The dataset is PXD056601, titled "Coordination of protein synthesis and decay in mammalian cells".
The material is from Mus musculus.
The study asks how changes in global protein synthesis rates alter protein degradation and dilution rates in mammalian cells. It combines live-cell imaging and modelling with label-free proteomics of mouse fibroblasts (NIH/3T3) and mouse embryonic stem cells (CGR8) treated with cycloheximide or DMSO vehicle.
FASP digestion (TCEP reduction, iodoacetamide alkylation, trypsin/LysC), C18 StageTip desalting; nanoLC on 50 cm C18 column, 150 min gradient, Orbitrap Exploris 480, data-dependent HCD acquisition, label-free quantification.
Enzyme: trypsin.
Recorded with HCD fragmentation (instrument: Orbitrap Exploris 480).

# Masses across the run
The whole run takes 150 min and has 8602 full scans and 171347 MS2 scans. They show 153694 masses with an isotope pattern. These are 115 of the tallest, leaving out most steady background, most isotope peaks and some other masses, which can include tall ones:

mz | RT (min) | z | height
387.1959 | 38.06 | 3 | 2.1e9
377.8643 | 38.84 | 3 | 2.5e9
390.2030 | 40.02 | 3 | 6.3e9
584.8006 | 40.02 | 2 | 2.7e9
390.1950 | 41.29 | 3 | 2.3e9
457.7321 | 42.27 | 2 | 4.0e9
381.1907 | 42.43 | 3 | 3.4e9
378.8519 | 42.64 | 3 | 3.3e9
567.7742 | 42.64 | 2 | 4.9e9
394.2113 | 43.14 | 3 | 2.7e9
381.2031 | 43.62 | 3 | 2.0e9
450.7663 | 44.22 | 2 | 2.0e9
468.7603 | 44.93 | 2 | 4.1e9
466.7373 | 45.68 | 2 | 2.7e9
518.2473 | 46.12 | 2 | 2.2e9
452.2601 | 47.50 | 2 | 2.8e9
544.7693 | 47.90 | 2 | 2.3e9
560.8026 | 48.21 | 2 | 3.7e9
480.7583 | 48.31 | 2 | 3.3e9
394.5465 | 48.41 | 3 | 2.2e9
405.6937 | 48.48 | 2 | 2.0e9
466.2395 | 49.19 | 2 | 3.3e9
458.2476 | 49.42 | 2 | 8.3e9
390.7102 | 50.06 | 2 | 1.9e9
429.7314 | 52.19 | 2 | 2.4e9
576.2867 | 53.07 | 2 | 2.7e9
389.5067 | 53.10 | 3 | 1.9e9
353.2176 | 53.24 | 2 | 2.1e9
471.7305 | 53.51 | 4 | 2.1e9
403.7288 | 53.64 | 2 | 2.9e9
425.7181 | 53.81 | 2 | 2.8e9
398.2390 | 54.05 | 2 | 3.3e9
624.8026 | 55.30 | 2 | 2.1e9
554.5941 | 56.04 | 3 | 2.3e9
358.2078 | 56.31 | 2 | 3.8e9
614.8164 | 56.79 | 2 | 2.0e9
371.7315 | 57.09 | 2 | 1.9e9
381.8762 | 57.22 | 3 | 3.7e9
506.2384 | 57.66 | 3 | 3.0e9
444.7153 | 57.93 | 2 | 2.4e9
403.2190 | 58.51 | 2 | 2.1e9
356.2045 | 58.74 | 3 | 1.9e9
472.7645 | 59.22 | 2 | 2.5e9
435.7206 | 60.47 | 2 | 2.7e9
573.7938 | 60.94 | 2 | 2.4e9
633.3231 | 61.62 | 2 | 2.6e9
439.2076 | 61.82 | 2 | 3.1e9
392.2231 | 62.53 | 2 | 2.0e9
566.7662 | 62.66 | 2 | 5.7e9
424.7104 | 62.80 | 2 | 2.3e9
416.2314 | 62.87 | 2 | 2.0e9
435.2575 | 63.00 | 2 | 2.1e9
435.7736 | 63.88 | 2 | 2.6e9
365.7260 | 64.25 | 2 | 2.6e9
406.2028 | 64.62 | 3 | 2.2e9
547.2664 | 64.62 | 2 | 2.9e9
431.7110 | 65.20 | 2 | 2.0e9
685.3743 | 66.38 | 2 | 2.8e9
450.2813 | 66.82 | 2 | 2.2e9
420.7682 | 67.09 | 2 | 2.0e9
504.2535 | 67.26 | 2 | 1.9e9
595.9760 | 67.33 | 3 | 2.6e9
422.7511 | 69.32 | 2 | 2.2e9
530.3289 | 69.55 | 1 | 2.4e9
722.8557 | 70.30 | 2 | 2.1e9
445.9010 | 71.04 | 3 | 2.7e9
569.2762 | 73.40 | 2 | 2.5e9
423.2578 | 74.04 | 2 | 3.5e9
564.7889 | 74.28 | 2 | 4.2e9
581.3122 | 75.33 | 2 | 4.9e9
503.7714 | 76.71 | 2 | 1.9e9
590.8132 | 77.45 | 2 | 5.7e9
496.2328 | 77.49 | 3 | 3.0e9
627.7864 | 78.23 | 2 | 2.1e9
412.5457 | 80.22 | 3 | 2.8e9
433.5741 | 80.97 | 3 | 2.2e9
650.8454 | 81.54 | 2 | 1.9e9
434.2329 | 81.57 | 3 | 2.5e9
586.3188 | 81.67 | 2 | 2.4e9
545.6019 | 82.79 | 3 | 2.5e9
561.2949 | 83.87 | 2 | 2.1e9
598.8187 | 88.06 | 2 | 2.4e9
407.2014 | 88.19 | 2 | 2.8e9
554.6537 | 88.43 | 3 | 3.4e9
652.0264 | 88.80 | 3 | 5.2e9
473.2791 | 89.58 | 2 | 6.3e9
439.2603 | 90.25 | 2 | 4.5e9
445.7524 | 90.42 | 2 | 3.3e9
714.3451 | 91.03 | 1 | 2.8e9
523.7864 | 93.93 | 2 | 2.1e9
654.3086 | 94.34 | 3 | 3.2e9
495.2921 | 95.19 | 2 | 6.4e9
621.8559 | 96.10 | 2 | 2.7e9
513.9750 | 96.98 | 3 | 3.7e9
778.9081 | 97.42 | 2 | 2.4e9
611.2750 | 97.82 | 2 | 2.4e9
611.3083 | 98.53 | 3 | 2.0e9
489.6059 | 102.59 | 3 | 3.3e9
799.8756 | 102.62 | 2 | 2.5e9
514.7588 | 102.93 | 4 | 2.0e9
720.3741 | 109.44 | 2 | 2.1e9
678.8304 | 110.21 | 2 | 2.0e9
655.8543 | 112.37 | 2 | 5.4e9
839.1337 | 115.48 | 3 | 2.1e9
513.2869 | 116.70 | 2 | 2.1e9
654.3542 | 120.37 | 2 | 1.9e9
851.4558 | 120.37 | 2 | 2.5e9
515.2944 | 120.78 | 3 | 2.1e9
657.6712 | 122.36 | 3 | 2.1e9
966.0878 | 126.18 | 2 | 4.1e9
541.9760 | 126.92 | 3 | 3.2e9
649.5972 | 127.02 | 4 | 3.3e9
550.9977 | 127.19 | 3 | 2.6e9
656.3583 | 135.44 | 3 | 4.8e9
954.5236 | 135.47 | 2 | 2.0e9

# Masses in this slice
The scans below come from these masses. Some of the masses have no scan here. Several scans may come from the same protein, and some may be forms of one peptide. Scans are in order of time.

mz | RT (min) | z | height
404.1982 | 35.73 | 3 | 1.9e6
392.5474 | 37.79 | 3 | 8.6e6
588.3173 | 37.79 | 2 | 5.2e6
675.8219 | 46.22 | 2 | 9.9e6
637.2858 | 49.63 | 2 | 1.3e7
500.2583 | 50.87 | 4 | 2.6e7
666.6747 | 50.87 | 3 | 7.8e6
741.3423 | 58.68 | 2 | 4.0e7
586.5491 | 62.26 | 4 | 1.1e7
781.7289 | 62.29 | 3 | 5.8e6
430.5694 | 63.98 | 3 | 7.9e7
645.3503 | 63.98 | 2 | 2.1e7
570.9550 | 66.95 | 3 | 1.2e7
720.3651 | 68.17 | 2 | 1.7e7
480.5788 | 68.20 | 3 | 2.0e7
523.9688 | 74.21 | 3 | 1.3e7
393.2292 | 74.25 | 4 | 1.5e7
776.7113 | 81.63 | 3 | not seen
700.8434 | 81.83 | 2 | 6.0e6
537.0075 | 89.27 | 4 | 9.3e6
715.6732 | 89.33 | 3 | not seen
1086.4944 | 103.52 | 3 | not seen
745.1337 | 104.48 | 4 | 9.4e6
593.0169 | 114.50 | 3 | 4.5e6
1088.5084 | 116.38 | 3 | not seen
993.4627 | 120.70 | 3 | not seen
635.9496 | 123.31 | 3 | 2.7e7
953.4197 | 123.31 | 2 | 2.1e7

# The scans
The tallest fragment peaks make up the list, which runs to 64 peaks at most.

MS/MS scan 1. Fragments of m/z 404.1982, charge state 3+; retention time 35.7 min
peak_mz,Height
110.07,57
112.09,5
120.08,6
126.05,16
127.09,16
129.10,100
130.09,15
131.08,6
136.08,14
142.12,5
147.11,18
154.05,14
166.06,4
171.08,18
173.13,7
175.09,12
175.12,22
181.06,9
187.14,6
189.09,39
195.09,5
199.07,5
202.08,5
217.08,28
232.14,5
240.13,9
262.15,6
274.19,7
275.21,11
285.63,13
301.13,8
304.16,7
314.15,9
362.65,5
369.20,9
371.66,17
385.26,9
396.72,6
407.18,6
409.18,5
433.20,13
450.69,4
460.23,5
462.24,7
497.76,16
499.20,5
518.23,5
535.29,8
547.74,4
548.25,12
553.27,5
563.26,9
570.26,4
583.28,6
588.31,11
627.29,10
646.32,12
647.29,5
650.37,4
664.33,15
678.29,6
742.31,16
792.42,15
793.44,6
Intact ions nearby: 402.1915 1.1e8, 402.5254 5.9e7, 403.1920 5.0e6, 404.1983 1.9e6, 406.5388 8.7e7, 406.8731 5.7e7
Match: SEAMKEMEKK
ID confidence: high, 99%
Source protein: Rho-associated protein kinase 2 (Rock2, P70336)
Matched peaks:
  129.10 y1-H2O
  189.09 a2
  217.08 b2
  147.11 y1
  497.76 y8++
  664.33 y5
  792.42 y6
  130.09 y1-NH3
  646.32 y5-H2O
  275.21 y2
  535.29 y4
  462.24 y7++
  396.72 y6++
  199.07 b2-H2O
  553.27 y9-H2O++

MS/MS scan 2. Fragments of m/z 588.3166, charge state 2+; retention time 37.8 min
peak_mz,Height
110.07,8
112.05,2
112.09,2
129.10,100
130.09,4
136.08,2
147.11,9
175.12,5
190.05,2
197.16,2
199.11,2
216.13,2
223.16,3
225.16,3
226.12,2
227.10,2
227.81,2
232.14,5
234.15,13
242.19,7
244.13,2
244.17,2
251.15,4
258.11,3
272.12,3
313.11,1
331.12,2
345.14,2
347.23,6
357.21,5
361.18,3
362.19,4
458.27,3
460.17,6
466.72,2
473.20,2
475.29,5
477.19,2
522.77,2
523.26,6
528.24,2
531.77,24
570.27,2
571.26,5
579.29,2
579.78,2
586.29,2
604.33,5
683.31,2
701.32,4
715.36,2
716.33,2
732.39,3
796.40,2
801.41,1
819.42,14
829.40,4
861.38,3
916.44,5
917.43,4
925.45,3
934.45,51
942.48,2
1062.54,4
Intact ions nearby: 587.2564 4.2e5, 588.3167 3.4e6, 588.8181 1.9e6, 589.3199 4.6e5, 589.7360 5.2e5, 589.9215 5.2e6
Match: LKDSQEQLSK
ID confidence: high, 99%
Source protein: Rho-associated protein kinase 2 (Rock2, P70336)
Matched peaks:
  129.10 y1-H2O
  934.45 y8
  531.77 y9++
  819.42 y7
  234.15 y2
  147.11 y1
  242.19 b2
  460.17 int(DSQE)
  347.23 y3
  523.26 y9-NH3++
  604.33 y5
  475.29 y4
  916.44 y8-H2O
  357.21 b3
  1062.54 y9
  829.40 b7
  130.09 y1-NH3
  917.43 y8-NH3
  258.11 int(QE)
  732.39 y6
  225.16 b2-NH3
  522.77 y9-H2O++
  473.20 int(SQEQ)
  216.13 y2-H2O
  715.36 y6-NH3
  345.14 int(SQE)
  244.13 int(KD)
  331.12 int(DSQ)
  942.48 b8
  313.11 int(DSQ-H2O)
  801.41 y7-H2O

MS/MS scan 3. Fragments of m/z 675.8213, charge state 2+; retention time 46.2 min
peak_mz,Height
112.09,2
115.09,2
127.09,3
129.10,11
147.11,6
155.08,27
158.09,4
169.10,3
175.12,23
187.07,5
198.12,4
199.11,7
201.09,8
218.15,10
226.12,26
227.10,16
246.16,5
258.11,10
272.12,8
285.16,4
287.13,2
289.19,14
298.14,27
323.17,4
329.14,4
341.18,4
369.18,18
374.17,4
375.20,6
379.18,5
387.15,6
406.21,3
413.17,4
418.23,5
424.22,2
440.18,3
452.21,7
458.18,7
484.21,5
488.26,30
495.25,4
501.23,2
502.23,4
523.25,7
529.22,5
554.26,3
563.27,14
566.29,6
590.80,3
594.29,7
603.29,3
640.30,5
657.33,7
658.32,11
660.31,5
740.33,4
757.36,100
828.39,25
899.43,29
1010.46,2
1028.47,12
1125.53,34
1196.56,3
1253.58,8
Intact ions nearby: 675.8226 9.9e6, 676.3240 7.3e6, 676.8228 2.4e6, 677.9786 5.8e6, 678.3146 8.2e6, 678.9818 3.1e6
Match: PGAPEAAPGDGAGAGR
ID confidence: high, 99%
Source protein: Rho-associated protein kinase 2 (Rock2, P70336)
Matched peaks:
  757.36 y9
  1125.53 y13
  488.26 y6
  899.43 y11
  298.14 int(APE)
  155.08 b2
  226.12 b3
  828.39 y10
  175.12 y1
  369.18 int(APEA)
  227.10 int(PE)
  563.27 y13++
  1028.47 y12
  201.09 int(EA)
  272.12 int(EAA)
  1253.58 y15
  199.11 int(PE-CO)
  523.25 b6
  594.29 b7
  452.21 b5
  566.29 a7
  660.31 y8
  379.18 y9++
  495.25 a6
  158.09 y1-NH3
  740.33 y9-NH3
  198.12 a3
  323.17 b4
  554.26 y13-H2O++
  127.09 a2
  169.10 int(AP)
  603.29 y7
  1196.56 y14
  1010.46 y12-H2O
  112.09 immonium R-NH3
  424.22 a5

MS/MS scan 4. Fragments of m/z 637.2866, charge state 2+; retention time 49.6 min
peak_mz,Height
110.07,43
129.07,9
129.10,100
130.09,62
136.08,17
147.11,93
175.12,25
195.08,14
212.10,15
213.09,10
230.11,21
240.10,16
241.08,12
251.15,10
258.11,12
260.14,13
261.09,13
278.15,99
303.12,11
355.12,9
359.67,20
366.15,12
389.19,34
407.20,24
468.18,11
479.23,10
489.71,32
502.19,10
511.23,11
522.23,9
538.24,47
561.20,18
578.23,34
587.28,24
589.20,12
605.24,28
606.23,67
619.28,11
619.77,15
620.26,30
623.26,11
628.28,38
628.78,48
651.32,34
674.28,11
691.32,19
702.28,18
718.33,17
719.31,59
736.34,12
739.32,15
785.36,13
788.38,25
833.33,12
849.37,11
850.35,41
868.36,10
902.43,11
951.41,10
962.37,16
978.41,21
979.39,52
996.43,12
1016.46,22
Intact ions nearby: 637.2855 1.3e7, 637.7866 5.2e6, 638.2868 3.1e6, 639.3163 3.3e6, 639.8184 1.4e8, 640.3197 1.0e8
Match: QENNHLMEMK
ID confidence: high, 99%
Source protein: Rho-associated protein kinase 2 (Rock2, P70336)
Matched peaks:
  129.10 y1-H2O
  278.15 y2
  147.11 y1
  606.23 b5-NH3
  130.09 y1-NH3
  719.31 b6-NH3
  979.39 b8-NH3
  628.78 parent-NH3++
  538.24 y4
  110.07 immonium H
  850.35 b7-NH3
  628.28 parent-H2O++
  651.32 y5
  389.19 y3-H2O
  489.71 b8-H2O++
  605.24 b5-H2O
  788.38 y6
  407.20 y3
  1016.46 y8
  230.11 a2
  978.41 b8-H2O
  359.67 b6-H2O++
  718.33 b6-H2O
  240.10 b2-H2O
  261.09 int(ME)
  260.14 y2-H2O
  241.08 b2-NH3
  258.11 b2
  996.43 b8
  366.15 int(NNH)
  736.34 b6
  511.23 int(HLME)
  849.37 b7-H2O
  902.43 y7
  623.26 b5
  303.12 b5-H2O++
  468.18 b4-H2O
  479.23 int(NNHL)
  251.15 int(HL)
  355.12 b3-NH3

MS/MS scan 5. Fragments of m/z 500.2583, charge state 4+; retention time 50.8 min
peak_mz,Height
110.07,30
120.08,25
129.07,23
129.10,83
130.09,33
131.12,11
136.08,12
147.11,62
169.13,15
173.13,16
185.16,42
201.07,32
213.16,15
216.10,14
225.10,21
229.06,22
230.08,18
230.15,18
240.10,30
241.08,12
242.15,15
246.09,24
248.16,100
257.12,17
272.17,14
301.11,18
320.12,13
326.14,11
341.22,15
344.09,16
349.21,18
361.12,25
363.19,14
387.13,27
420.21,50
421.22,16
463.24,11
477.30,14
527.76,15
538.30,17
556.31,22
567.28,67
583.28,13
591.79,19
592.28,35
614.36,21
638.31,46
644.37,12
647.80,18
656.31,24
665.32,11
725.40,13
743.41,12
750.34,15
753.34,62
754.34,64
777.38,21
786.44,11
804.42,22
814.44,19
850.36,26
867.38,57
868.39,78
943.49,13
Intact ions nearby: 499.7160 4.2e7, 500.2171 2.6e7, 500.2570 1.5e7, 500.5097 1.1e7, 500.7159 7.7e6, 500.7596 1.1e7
Match: VIQQSLEQEEAEHKTTK
ID confidence: high, 99%
Source protein: Rho-associated protein kinase 2 (Rock2, P70336)
Matched peaks:
  248.16 y2
  129.10 y1-H2O
  147.11 y1
  185.16 a2
  592.28 y10-NH3++
  130.09 y1-NH3
  110.07 immonium H
  656.31 y11-H2O++
  556.31 b5
  614.36 y5
  814.44 y7
  591.79 y10-H2O++
  349.21 y3
  230.15 y2-H2O
  538.30 b5-H2O
  341.22 b3
  527.76 y9-H2O++
  213.16 b2
  477.30 y4
  725.40 y6-H2O
  943.49 y8
  743.41 y6
  463.24 y8-H2O++
  665.32 y11++
Probable second peptide in the scan: MNDAFGDTK [z=2] - b2 246.09, b3 361.12, y4 420.21, y5 567.28, y6 638.31, y7 753.34, y8 867.38

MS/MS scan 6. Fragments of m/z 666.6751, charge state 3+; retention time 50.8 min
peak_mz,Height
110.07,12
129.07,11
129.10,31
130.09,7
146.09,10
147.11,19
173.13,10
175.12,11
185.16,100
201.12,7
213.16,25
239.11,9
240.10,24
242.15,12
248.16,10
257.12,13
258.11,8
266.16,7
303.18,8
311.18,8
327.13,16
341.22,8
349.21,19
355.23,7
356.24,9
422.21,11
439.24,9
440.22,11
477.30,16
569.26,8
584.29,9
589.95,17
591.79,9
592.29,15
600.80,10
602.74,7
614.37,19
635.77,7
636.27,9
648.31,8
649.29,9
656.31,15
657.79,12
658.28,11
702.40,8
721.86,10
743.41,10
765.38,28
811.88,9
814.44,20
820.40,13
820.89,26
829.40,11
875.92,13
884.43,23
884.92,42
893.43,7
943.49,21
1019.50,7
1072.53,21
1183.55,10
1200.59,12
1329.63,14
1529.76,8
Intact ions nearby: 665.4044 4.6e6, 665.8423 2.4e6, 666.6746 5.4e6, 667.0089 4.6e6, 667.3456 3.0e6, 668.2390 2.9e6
The same neutral mass as scan 5, in a different charge state and at about the same time. Shared peaks include that scan's y1, y2, y3, y4, y5, y6, y7 and y8.
Match: VIQQSLEQEEAEHKTTK
ID confidence: high, 99%
Source protein: Rho-associated protein kinase 2 (Rock2, P70336)
Matched peaks:
  185.16 a2
  884.92 y15-NH3++
  129.10 y1-H2O
  765.38 y13++
  820.89 y14-NH3++
  213.16 b2
  240.10 int(EQ-H2O)
  884.43 y15-H2O++
  1072.53 y9
  943.49 y8
  814.44 y7
  614.37 y5
  147.11 y1
  349.21 y3
  477.30 y4
  656.31 y11-H2O++
  592.29 y10-NH3++
  1329.63 y11
  820.40 y14-H2O++
  257.12 int(QQ)
  110.07 immonium H
  1200.59 y10
  242.15 int(IQ)
  829.40 y14++
  721.86 y12++
  173.13 int(SL-CO)
  1183.55 y10-NH3
  600.80 y10++
  743.41 y6
  248.16 y2
  591.79 y10-H2O++
  341.22 b3
  258.11 int(EQ)
  130.09 y1-NH3
  893.43 y15++
  266.16 int(HK)
  201.12 int(SL)

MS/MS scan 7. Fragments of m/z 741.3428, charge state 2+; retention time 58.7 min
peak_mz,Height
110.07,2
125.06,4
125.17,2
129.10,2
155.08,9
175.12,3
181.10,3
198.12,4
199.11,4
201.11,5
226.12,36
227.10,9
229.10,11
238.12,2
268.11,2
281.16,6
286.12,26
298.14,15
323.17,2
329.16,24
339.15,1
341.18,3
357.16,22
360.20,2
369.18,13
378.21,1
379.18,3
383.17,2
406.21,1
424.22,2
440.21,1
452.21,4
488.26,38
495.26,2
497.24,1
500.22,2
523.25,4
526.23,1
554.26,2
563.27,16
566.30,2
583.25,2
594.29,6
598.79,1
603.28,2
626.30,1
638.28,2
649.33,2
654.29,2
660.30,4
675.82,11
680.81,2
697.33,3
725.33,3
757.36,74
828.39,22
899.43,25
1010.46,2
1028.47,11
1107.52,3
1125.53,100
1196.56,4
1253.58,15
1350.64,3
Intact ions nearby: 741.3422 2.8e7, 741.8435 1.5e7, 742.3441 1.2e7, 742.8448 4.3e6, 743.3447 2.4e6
Relative to scan 3, this peptide measures about 131.04 Da heavier. Recurring here: scan 3's y9++, y10, y11, y12, y13, y13++, y14 and y15. Shifted by that mass: that scan's b2 to 286.12 (b3 here), b3 to 357.16 (b4 here), b5 to 583.25 (b6 here), b6 to 654.29 (b7 here), b7 to 725.33 (b8 here).
Match: MPGAPEAAPGDGAGAGR
ID confidence: high, 99%
Source protein: Rho-associated protein kinase 2 (Rock2, P70336)
Matched peaks:
  1125.53 y13
  757.36 y9
  488.26 y6
  226.12 int(PGA)
  286.12 b3
  899.43 y11
  329.16 a4
  357.16 b4
  828.39 y10
  563.27 y13++
  298.14 int(APE)
  1253.58 y15
  369.18 int(APEA)
  675.82 y16++
  1028.47 y12
  229.10 b2
  155.08 int(PG)
  227.10 int(PE)
  201.11 a2
  452.21 int(PGAPE)
  523.25 int(PGAPEA)
  199.11 int(PE-CO)
  660.30 y8
  1196.56 y14
  725.33 b8
  697.33 a8
  175.12 y1
  1350.64 y16
  1107.52 y13-H2O
  379.18 y9++
  654.29 b7
  268.11 b3-H2O
  583.25 b6
  360.20 y4
  323.17 int(PGAP)
  554.26 y13-H2O++
  603.28 y7
  1010.46 y12-H2O
  598.79 y14++
  626.30 a7
  339.15 b4-H2O

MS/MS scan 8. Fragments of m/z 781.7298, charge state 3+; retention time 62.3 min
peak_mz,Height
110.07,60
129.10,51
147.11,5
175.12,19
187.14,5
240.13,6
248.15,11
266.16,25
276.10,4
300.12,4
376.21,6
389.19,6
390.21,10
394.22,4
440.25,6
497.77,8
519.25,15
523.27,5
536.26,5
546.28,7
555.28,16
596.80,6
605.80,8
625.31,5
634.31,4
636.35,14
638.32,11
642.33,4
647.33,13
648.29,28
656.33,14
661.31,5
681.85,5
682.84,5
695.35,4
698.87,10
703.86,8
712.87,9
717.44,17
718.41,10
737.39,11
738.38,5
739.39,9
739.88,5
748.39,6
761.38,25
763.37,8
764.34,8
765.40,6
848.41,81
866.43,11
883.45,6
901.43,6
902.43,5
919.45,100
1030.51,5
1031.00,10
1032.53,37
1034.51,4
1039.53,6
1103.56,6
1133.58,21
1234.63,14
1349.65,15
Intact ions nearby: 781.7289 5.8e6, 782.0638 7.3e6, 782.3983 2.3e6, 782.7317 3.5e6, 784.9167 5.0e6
Match: HKQELTEKDTTIASLEETNR
ID confidence: high, 99%
Source protein: Rho-associated protein kinase 2 (Rock2, P70336)
Matched peaks:
  919.45 y8
  848.41 y7
  110.07 immonium H
  1032.53 y9
  648.29 y5
  266.16 b2
  761.38 y6
  1133.58 y10
  175.12 y1
  555.28 b9++
  1349.65 y12
  519.25 y4
  656.33 b11++
  636.35 b5
  1234.63 y11
  647.33 b11-H2O++
  866.43 b7
  248.15 b2-H2O
  737.39 b6
  390.21 y3
  1031.00 y18-NH3++
  712.87 b12++
  739.39 y13++
  605.80 b10++
  497.77 b8++
  703.86 b12-H2O++
  546.28 b9-H2O++
  1039.53 y18++
  748.39 b13++
  376.21 b3-H2O
  1103.56 y19++
  901.43 y8-H2O
  596.80 b10-H2O++
  1030.51 y18-H2O++
  523.27 b4
  739.88 b13-NH3++
  902.43 y8-NH3
  394.22 b3

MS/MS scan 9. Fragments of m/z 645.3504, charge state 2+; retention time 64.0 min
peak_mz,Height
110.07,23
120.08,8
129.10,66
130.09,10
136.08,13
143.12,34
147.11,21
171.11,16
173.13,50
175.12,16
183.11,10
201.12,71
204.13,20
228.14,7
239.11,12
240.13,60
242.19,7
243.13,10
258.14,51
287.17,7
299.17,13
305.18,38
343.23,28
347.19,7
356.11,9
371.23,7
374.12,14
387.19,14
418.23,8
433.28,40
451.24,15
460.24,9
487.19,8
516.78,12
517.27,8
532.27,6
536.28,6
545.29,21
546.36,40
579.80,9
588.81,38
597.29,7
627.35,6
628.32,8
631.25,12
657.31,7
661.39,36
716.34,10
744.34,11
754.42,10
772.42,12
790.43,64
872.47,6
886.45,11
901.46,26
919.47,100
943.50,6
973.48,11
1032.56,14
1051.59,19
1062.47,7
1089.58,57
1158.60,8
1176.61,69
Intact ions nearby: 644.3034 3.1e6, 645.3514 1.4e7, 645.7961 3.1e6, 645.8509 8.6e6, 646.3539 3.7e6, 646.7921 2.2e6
Match: ISGLEEDLKTGK
ID confidence: high, 99%
Source protein: Rho-associated protein kinase 2 (Rock2, P70336)
Matched peaks:
  919.47 y8
  201.12 b2
  1176.61 y11
  129.10 y1-H2O
  790.43 y7
  240.13 b3-H2O
  1089.58 y10
  258.14 b3
  173.13 a2
  433.28 y4
  546.36 y5
  305.18 y3
  588.81 y11++
  661.39 y6
  143.12 int(GL-CO)
  343.23 a4
  901.46 y8-H2O
  545.29 y10++
  147.11 y1
  204.13 y2
  171.11 int(GL)
  451.24 y8-H2O++
  387.19 int(SGLE)
  374.12 int(EED)
  1032.56 y9
  772.42 y7-H2O
  516.78 y9++
  744.34 b7
  243.13 int(LE)
  183.11 b2-H2O
  716.34 a7
  130.09 y1-NH3
  356.11 int(EED-H2O)
  460.24 y8++
  579.80 y11-H2O++
  1158.60 y11-H2O
  242.19 int(LK)
  371.23 b4
  287.17 y3-H2O
  536.28 y10-H2O++

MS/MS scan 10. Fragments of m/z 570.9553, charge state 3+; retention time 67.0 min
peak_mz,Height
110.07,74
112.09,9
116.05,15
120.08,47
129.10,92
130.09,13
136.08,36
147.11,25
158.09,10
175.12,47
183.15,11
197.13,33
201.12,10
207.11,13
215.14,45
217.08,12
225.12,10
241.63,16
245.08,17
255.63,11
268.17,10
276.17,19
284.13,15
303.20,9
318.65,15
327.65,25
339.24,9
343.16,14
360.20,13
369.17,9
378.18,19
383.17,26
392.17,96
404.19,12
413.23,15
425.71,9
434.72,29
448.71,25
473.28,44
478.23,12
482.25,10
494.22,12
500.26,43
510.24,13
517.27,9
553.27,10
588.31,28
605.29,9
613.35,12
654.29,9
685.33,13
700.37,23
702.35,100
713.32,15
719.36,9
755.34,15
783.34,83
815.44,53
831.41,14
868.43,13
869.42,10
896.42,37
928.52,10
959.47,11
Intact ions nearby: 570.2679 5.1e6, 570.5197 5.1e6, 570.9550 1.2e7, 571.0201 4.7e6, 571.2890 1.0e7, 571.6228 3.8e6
Match: DRTHGSEIINDLQGR
ID confidence: high, 99%
Source protein: Rho-associated protein kinase 2 (Rock2, P70336)
Matched peaks:
  702.35 y6
  392.17 b7++
  783.34 b7
  110.07 immonium H
  815.44 y7
  175.12 y1
  473.28 y4
  896.42 b8
  588.31 y5
  383.17 b7-H2O++
  448.71 b8++
  327.65 b6++
  284.13 b5++
  318.65 b6-H2O++
  755.34 a7
  343.16 y6-NH3++
  360.20 y3
  510.24 b4
  685.33 y6-NH3
  868.43 a8
  217.08 int(SE)
  255.63 b4++
  158.09 y1-NH3
  553.27 b10-H2O++
  928.52 y8
  112.09 immonium R-NH3
  654.29 b6

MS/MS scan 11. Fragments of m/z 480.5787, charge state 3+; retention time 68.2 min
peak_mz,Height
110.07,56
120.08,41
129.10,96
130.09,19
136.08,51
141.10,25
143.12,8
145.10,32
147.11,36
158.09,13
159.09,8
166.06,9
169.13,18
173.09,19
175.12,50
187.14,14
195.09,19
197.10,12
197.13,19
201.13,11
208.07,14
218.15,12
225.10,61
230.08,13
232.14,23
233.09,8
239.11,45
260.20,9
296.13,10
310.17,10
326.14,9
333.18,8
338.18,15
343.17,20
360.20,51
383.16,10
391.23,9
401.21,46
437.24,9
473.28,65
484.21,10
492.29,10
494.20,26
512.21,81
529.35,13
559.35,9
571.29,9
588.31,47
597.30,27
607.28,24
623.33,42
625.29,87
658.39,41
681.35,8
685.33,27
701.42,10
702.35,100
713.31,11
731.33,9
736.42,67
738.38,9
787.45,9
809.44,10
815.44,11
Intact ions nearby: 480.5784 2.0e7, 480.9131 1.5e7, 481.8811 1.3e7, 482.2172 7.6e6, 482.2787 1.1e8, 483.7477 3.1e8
Against scan 10, the neutral mass is about 271.13 Da lighter. Recurring here: scan 10's y1, y3, y4, y5, y6 and y7. Moved by the same mass: scan 10's b4 to 239.11 (b2 here), b6 to 383.16 (b4 here), b7 to 512.21 (b5 here), b8 to 625.29 (b6 here).
Match: THGSEIINDLQGR
ID confidence: high, 99%
Source protein: Rho-associated protein kinase 2 (Rock2, P70336)
Matched peaks:
  702.35 y6
  625.29 b6
  512.21 b5
  473.28 y4
  110.07 immonium H
  360.20 y3
  175.12 y1
  588.31 y5
  239.11 b2
  685.33 y6-NH3
  597.30 a6
  494.20 b5-H2O
  607.28 b6-H2O
  232.14 y2
  195.09 int(HG)
  158.09 y1-NH3
  230.08 int(ND)
  815.44 y7
  296.13 b3
  484.21 a5
  383.16 b4
  571.29 y5-NH3
  738.38 b7

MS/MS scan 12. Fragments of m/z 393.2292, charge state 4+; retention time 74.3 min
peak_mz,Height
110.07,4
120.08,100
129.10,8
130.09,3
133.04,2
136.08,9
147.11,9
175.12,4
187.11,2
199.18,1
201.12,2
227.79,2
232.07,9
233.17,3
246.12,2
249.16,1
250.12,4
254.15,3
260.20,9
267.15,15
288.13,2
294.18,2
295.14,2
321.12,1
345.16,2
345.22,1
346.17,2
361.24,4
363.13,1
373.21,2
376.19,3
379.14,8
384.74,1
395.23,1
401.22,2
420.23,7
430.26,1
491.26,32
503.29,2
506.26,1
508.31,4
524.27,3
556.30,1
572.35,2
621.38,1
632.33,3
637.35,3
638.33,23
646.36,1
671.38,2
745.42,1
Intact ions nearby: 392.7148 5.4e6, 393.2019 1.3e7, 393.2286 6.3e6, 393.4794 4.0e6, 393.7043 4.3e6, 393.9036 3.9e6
Match: QKVENLLLEAEKR
ID confidence: fairly high, 90%
Source protein: Rho-associated protein kinase 2 (Rock2, P70336)
Matched peaks:
  120.08 b2-H2O++
  175.12 y1
  632.33 y5
  503.29 y4
  373.21 y6++
  745.42 y6

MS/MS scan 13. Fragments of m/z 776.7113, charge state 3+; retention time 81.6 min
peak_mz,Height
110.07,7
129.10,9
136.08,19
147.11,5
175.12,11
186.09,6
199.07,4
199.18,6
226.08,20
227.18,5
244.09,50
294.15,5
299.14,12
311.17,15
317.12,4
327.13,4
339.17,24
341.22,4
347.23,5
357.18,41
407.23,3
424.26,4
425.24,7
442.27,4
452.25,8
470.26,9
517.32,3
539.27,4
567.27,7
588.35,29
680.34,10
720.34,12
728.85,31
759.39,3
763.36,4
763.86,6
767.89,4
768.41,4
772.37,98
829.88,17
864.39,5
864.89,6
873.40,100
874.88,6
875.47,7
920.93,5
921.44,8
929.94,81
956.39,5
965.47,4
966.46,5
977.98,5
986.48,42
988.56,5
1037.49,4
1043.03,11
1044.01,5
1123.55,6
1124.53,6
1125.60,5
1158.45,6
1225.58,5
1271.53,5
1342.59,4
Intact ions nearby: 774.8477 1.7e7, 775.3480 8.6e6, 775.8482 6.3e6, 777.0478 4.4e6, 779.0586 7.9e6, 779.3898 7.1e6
Match: ENLLLSDSPPC[Carbamidomethyl]RENDAIQTR
ID confidence: fairly high, 90%
Source protein: Rho-associated protein kinase 2 (Rock2, P70336)
Matched peaks:
  873.40 y15++
  772.37 y13++
  929.94 y16++
  244.09 b2
  986.48 y17++
  357.18 b3
  728.85 y12++
  588.35 y5
  339.17 b3-H2O
  226.08 b2-H2O
  829.88 y14++
  720.34 y12-NH3++
  175.12 y1
  1043.03 y18++
  470.26 b4
  921.44 y16-H2O++ M+1
  452.25 b4-H2O
  763.86 y13-NH3++
  199.18 int(LL-CO)
  864.89 y15-NH3++
  920.93 y16-H2O++
  227.18 int(LL)
  864.39 y15-H2O++
  341.22 int(NLL)
  763.36 y13-H2O++
  442.27 a4

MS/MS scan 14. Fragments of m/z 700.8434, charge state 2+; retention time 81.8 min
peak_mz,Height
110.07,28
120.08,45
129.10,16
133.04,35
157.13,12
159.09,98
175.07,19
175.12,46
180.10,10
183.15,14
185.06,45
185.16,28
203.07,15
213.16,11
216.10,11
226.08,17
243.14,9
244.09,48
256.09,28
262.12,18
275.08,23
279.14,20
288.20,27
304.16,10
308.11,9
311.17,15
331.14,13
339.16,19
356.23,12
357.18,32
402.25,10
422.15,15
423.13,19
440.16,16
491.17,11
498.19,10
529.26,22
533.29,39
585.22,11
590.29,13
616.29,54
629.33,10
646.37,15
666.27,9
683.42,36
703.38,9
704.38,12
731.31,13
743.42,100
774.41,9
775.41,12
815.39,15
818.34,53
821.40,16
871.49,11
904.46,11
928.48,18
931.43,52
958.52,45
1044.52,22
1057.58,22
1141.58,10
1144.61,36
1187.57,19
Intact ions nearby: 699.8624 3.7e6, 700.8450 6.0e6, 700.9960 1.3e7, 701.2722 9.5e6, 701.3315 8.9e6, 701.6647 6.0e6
Compared with scan 13, this peptide measures about 927.44 Da lighter. Recurring here: scan 13's b2, b3 and y1.
Match: ENLLLSDSPPC[Carbamidomethyl]R
ID confidence: high, 99%
Source protein: Rho-associated protein kinase 2 (Rock2, P70336)
Matched peaks:
  616.29 y5
  818.34 y7
  931.43 y8
  244.09 b2
  175.12 y1
  133.04 immonium C(cam)
  357.18 b3
  529.26 y4
  339.16 b3-H2O
  226.08 b2-H2O
  731.31 y6
  216.10 a2
Probable second peptide in the scan: DSAWGTSDHSVSQPIMVQR [z=3] - b2 203.07, y3 402.25, y4 533.29, y5 646.37, y6 743.42, y8 958.52, y9 1057.58, y10 1144.61

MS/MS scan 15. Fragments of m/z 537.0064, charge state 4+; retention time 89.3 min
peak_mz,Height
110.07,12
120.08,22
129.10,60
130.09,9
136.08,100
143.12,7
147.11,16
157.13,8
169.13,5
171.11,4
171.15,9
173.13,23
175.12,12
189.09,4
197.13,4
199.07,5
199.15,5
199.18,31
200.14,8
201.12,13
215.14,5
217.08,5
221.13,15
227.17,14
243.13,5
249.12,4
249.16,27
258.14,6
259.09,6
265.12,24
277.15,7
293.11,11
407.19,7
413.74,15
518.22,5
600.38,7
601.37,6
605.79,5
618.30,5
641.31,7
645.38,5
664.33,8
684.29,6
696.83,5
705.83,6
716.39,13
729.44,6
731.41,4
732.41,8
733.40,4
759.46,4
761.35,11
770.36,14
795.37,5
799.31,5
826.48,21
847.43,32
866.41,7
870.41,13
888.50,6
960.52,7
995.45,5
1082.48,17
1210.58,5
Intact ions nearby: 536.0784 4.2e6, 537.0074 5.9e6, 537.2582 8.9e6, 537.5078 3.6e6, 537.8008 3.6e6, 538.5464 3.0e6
Match: IYESIEEAKSEAMKEMEK
ID confidence: high, 99%
Source protein: Rho-associated protein kinase 2 (Rock2, P70336)
Matched peaks:
  136.08 immonium Y
  129.10 y1-H2O
  249.16 a2
  1082.48 y9
  147.11 y1
  770.36 y13++
  870.41 y15++
  761.35 y13-H2O++
  130.09 y1-NH3
  664.33 y5
  407.19 y3
  641.31 y11++
  277.15 b2
  866.41 y7
  705.83 y12++
  258.14 y2-H2O
  696.83 y12-H2O++
  795.37 y6
  605.79 y10++
  1210.58 y10
  518.22 y4-H2O
  995.45 y8

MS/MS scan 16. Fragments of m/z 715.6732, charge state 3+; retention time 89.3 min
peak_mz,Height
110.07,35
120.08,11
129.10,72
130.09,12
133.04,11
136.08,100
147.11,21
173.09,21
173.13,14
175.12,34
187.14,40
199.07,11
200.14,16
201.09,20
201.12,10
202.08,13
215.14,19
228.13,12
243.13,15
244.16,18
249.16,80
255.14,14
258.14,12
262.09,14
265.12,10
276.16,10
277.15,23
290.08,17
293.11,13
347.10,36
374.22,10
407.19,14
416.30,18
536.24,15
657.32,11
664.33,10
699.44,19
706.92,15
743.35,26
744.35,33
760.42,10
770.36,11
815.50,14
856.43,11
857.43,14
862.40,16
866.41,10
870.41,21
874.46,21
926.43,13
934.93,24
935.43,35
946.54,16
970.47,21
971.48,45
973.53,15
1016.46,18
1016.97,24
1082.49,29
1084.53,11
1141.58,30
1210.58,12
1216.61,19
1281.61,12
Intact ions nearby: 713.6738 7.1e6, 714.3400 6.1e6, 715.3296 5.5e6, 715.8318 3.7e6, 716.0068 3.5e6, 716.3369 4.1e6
The same neutral mass as scan 15, at another charge and at about the same time. Shared peaks include that scan's y1, y3, y5, y7, y9, y10, y13++ and y15++.
Match: IYESIEEAKSEAMKEMEK
ID confidence: high, 99%
Source protein: Rho-associated protein kinase 2 (Rock2, P70336)
Matched peaks:
  136.08 immonium Y
  249.16 a2
  129.10 y1-H2O
  935.43 b8
  1082.49 y9
  1016.97 y17++ M+1
  934.93 y16++
  277.15 b2
  870.41 y15++
  147.11 y1
  1016.46 y17++
  536.24 y4
  407.19 y3
  926.43 b16-H2O++
  130.09 y1-NH3
  1210.58 y10
  258.14 y2-H2O
  1281.61 y11
  770.36 y13++
  276.16 y2
  866.41 y7
  664.33 y5
Probable second peptide in the scan: C[Carbamidomethyl]EGINISGNFYR [z=2] - y1 175.12, b2 290.08, b3 347.10, y6 743.35, y7 856.43, y8 970.47

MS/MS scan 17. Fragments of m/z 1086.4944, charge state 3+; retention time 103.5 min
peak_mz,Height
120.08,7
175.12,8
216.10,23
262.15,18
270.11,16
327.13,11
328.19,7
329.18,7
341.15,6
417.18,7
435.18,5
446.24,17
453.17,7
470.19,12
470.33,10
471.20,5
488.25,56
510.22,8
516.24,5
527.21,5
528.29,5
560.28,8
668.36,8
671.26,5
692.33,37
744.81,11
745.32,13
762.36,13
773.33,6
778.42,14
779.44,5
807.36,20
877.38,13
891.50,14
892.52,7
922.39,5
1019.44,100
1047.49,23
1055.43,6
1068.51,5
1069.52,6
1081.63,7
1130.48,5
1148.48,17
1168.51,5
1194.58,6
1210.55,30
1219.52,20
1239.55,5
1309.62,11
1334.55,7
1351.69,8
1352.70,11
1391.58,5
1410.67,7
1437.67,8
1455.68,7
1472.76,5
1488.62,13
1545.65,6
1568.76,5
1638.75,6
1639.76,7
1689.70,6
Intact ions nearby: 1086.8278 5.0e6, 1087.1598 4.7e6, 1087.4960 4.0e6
Match: SQLQALHIGMDSSSIGSGPGDAEPDDGFPESR
ID confidence: high, 99%
Source protein: Rho-associated protein kinase 2 (Rock2, P70336)
Matched peaks:
  1019.44 y9
  488.25 y4
  692.33 y6
  216.10 b2
  807.36 y7
  1219.52 y11
  262.15 y2
  1148.48 y10
  270.11 int(PGD)
  891.50 b8
  778.42 b7
  1488.62 y14
  745.32 y14++ M+1
  470.19 int(PGDAE)
  744.81 y14++
  327.13 int(GPGD)
  1437.67 b14-H2O
  175.12 y1
  510.22 y9++
  417.18 int(DGFP)
  1455.68 b14
  329.18 b3
  120.08 immonium F
  1334.55 y12
  1194.58 b11
  773.33 y15++
  341.15 int(PGDA)
  1545.65 y15
  1689.70 y17
  1568.76 b15
  922.39 y8
  1130.48 y10-H2O
  1391.58 y13

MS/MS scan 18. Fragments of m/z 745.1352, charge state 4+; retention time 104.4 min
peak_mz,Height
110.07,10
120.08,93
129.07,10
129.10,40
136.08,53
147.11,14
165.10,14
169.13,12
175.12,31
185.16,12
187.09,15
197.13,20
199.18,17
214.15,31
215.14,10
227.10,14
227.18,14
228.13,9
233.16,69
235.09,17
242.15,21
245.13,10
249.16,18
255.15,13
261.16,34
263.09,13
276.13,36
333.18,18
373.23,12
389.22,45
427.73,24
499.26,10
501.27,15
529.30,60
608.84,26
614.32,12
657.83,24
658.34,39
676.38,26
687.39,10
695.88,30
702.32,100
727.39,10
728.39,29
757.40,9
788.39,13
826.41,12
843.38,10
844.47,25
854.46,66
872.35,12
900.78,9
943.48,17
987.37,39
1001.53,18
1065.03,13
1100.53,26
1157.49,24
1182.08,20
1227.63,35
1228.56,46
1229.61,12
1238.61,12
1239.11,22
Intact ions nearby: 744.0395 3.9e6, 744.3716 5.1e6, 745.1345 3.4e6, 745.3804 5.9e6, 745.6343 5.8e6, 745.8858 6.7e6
Match: IFQILYANEGESKKEPEFPVEPVGEK
ID confidence: high, 99%
Source protein: Rho-associated protein kinase 2 (Rock2, P70336)
Matched peaks:
  120.08 immonium F
  233.16 a2
  854.46 y8
  529.30 y5
  136.08 immonium Y
  389.22 b3
  129.10 y1-H2O
  658.34 y6
  276.13 int(FQ)
  1227.63 y11
  261.16 b2
  214.15 int(QI-CO)
  1100.53 y20++
  427.73 y8++
  1239.11 y22++ M+1
  242.15 int(QI)
  197.13 int(PV)
  1182.08 y21++
  1001.53 y9
  333.18 y3
  199.18 int(IL-CO)
  943.48 y17++
  501.27 y9++
  227.18 int(IL)
  147.11 y1
  227.10 int(EP)
  788.39 y21+++
  1065.03 y19++
  1229.61 y22-H2O++
  614.32 y11++
  1238.61 y22++
  169.13 int(PV-CO)
  245.13 int(FP)
  757.40 y7

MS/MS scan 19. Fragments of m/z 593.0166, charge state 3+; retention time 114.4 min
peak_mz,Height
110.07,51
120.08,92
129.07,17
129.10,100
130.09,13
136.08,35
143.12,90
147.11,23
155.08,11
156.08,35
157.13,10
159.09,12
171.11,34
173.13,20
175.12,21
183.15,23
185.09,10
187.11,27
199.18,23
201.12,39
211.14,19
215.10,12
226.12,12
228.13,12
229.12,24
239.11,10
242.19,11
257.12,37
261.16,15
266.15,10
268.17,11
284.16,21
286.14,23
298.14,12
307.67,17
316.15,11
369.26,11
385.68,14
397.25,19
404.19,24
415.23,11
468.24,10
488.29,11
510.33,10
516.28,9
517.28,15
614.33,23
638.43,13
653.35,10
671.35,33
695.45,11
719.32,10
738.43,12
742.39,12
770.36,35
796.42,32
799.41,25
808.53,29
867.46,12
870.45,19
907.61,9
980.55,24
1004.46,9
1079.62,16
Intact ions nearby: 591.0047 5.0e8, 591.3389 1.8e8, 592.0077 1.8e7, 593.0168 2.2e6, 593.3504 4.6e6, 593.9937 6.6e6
Match: LKPSVIIGVAGAGPLFTH
ID confidence: high, 98%
Source protein: NAD-dependent malic enzyme, mitochondrial (Me2, Q99KE1)
Matched peaks:
  120.08 immonium F
  110.07 immonium H
  257.12 y2
  156.08 y1
  671.35 y6
  808.53 b8
  799.41 y8
  404.19 y3
  614.33 y5
  284.16 int(PSV)
  870.45 y9
  397.25 int(PSVI)
  307.67 y5++
  129.07 y2++
  517.28 y4
  742.39 y7
  228.13 int(GVA)
  226.12 int(AGP)
  242.19 b2
  268.17 int(GPL)
  510.33 int(PSVII)
  239.11 y2-H2O

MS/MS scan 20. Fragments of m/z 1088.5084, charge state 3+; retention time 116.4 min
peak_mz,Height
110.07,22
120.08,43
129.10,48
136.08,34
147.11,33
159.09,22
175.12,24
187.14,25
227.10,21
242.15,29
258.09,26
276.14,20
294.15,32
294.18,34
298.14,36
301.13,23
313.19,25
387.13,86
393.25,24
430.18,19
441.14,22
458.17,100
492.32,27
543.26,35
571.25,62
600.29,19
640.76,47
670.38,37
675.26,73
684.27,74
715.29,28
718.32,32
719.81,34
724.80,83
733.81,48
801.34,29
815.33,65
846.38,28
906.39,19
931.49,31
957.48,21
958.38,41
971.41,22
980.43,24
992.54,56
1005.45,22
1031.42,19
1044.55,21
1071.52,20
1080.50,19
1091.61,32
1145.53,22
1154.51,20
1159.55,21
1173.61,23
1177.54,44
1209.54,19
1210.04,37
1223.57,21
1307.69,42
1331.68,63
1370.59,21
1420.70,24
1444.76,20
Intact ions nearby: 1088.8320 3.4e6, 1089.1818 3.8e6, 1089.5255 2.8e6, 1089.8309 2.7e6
Match: ERQDADGQMKELQDQLEAEQYFSTLYK
ID confidence: low, 60%
Source protein: Rho-associated protein kinase 2 (Rock2, P70336), if the peptide is right
Matched peaks:
  571.25 b10-H2O++
  129.10 y1-H2O
  120.08 immonium F
  136.08 immonium Y
  147.11 y1
  715.29 b6
  1370.59 b23++
  1031.42 b9
Probable second peptide in the scan: LTPPVQEEMGHC[Carbamidomethyl]DSVYLSEVGDTQVVVFK [z=3] - y2 294.18, y3 393.25, y4 492.32, y9 992.54, y10 1091.61, y12 1307.69

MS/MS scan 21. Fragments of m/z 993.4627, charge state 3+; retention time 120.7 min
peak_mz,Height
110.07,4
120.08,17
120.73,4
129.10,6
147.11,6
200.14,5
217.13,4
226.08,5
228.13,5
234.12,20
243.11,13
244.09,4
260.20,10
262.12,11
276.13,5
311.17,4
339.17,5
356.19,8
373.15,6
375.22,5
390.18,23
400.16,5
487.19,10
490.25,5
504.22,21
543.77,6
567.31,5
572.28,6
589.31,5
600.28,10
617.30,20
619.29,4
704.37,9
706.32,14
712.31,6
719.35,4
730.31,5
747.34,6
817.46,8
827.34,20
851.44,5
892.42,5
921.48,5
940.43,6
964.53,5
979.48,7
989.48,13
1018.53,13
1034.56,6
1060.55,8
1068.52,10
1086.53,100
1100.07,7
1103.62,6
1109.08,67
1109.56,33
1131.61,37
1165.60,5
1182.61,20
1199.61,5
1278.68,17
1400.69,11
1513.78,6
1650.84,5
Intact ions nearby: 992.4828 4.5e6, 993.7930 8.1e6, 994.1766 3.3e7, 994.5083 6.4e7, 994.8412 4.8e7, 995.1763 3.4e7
Match: QDADGQMKELQDQLEAEQYFSTLYK
ID confidence: low, 60%
Source protein: Rho-associated protein kinase 2 (Rock2, P70336), if the peptide is right
Matched peaks:
  120.08 immonium F
  979.48 y16-H2O++
  147.11 y1
  129.10 y1-H2O
  921.48 y7
  226.08 b2-H2O
  244.09 b2
Probable second peptide in the scan: NFQNIFPPSATLHLSNIPPSVSEDDLK [z=3] - y2 260.20, b2 262.12, y3 375.22, b3 390.18, y4 490.25, b4 504.22, b5 617.30, y5 619.29, y6 706.32, y8 892.42, y9 989.48, y10 1086.53, y11 1199.61, y13 1400.69, y14 1513.78, y15 1650.84

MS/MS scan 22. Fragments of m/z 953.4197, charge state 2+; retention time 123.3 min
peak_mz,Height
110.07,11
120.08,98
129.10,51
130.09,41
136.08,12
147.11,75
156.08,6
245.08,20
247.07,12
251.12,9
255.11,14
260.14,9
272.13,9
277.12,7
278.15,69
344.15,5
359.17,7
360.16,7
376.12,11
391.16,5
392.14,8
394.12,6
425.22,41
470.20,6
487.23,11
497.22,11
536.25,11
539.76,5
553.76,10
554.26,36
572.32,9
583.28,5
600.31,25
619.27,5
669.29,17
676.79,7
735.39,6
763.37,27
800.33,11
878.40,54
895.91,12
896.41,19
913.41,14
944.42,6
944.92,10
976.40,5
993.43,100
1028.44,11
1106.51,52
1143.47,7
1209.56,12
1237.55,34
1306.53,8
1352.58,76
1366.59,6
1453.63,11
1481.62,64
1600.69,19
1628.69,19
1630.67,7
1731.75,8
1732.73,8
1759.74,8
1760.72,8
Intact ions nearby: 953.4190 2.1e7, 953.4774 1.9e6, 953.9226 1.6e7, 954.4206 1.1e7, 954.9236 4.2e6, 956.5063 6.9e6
Match: DRSQLYDDLMDEFMK
ID confidence: high, 99%
Source protein: NAD-dependent malic enzyme, mitochondrial (Me2, Q99KE1)
Matched peaks:
  993.43 b8
  120.08 immonium F
  1352.58 b11
  147.11 y1
  278.15 y2
  1481.62 b12
  878.40 b7
  1106.51 b9
  129.10 y1-H2O
  425.22 y3
  130.09 y1-NH3
  554.26 y4
  1237.55 b10
  763.37 b6
  600.31 b5
  245.08 int(DE)
  896.41 y14++ M+1
  1628.69 b13
  1600.69 a13
  669.29 y5
  913.41 y7
  255.11 b2-NH3
  136.08 immonium Y
  895.91 y14++
  1209.56 a10
  247.07 int(MD)
  536.25 y4-H2O
  1453.63 a12
  1028.44 y8
  497.22 b8++
  800.33 y6
  487.23 b4
  376.12 int(MDE)
  553.76 b9++
  944.92 parent-NH3++
  572.32 a5
  272.13 b2
  260.14 y2-H2O
  392.14 int(DEF)
  1306.53 y10
  1759.74 b14
  360.16 int(DLM)
  359.17 b3
  277.12 int(EF)
  1143.47 y9
  676.79 b11++
  394.12 int(YDD)
  944.42 parent-H2O++
  470.20 b4-NH3
  583.28 b5-NH3
  344.15 int(DDL)
  619.27 b10++
  976.40 b8-NH3

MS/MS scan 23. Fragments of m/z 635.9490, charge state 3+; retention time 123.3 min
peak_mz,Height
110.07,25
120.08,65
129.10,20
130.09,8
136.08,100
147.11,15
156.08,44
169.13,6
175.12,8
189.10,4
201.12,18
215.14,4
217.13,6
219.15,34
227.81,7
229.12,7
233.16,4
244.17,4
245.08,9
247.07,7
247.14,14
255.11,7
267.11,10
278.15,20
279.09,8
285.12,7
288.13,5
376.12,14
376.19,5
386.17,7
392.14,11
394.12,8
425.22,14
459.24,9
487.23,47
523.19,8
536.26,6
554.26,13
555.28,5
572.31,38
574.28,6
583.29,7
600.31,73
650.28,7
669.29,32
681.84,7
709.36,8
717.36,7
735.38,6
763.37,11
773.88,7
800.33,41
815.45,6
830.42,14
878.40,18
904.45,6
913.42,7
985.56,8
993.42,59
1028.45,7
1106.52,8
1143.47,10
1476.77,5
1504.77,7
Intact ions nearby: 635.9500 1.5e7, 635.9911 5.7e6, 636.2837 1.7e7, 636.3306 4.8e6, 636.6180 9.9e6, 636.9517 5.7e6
Same neutral mass as scan 22, in a different charge state and at about the same time. The peaks in common include scan 22's y2, y3, y4, y5, y6, y7, y8 and y9.
Match: DRSQLYDDLMDEFMK
ID confidence: high, 99%
Source protein: NAD-dependent malic enzyme, mitochondrial (Me2, Q99KE1)
Matched peaks:
  136.08 immonium Y
  600.31 b5
  120.08 immonium F
  993.42 b8
  487.23 b4
  800.33 y6
  572.31 a5
  669.29 y5
  278.15 y2
  129.10 y1-H2O
  878.40 b7
  201.12 int(DL-CO)
  147.11 y1
  425.22 y3
  376.12 int(MDE)
  554.26 y4
  763.37 b6
  1143.47 y9
  245.08 int(DE)
  279.09 int(YD)
  130.09 y1-NH3
  394.12 int(YDD)
  523.19 int(MDEF)
  1028.45 y8
  913.42 y7
  247.07 int(MD)
  255.11 b2-NH3
  583.29 b5-NH3
  229.12 int(DL)
  735.38 a6
  536.26 y4-H2O

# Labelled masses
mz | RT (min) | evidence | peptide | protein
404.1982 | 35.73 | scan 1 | SEAMKEMEKK | Rock2
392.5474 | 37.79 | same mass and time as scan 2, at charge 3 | LKDSQEQLSK | Rock2
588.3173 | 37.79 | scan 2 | LKDSQEQLSK | Rock2
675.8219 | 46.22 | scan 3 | PGAPEAAPGDGAGAGR | Rock2
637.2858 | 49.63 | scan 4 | QENNHLMEMK | Rock2
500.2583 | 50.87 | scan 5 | VIQQSLEQEEAEHKTTK | Rock2
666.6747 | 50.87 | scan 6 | VIQQSLEQEEAEHKTTK | Rock2
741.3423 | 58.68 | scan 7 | MPGAPEAAPGDGAGAGR | Rock2
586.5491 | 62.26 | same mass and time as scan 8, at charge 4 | HKQELTEKDTTIASLEETNR | Rock2
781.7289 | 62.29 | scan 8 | HKQELTEKDTTIASLEETNR | Rock2
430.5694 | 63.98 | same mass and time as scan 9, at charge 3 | ISGLEEDLKTGK | Rock2
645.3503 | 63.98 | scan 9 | ISGLEEDLKTGK | Rock2
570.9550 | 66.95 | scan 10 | DRTHGSEIINDLQGR | Rock2
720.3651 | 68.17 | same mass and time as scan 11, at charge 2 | THGSEIINDLQGR | Rock2
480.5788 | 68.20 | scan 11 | THGSEIINDLQGR | Rock2
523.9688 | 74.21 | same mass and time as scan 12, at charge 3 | QKVENLLLEAEKR | Rock2
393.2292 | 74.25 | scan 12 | QKVENLLLEAEKR | Rock2
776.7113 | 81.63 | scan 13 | ENLLLSDSPPC[Carbamidomethyl]RENDAIQTR | Rock2
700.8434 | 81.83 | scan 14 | ENLLLSDSPPC[Carbamidomethyl]R | Rock2
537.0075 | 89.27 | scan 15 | IYESIEEAKSEAMKEMEK | Rock2
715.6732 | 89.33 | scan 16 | IYESIEEAKSEAMKEMEK | Rock2
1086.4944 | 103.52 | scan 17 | SQLQALHIGMDSSSIGSGPGDAEPDDGFPESR | Rock2
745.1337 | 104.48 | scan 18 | IFQILYANEGESKKEPEFPVEPVGEK | Rock2
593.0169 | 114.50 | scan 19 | LKPSVIIGVAGAGPLFTH | Me2
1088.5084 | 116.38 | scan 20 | ERQDADGQMKELQDQLEAEQYFSTLYK (uncertain) | Rock2, if the peptide is right
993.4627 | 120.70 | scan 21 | QDADGQMKELQDQLEAEQYFSTLYK (uncertain) | Rock2, if the peptide is right
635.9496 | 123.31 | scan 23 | DRSQLYDDLMDEFMK | Me2
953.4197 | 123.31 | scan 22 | DRSQLYDDLMDEFMK | Me2

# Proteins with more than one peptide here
- Scans 1, 2, 3, 4, 5, 6, 7, 8, 9, 10, 11, 12, 13, 14, 15, 16, 17 and 18: 16 peptides of Rho-associated protein kinase 2 (Rock2, P70336). These scans cover residues 10-26, 418-437, 633-659, 696-712, 721-739, 748-760, 829-838, 957-976, 996-1005, 1121-1152 and 1227-1252 of its 1388 residues. Scans 20 and 21 may belong here too.
- Scans 19, 22 and 23: 2 peptides of NAD-dependent malic enzyme, mitochondrial (Me2, Q99KE1). These scans cover residues 226-240 and 384-401 of its 589 residues.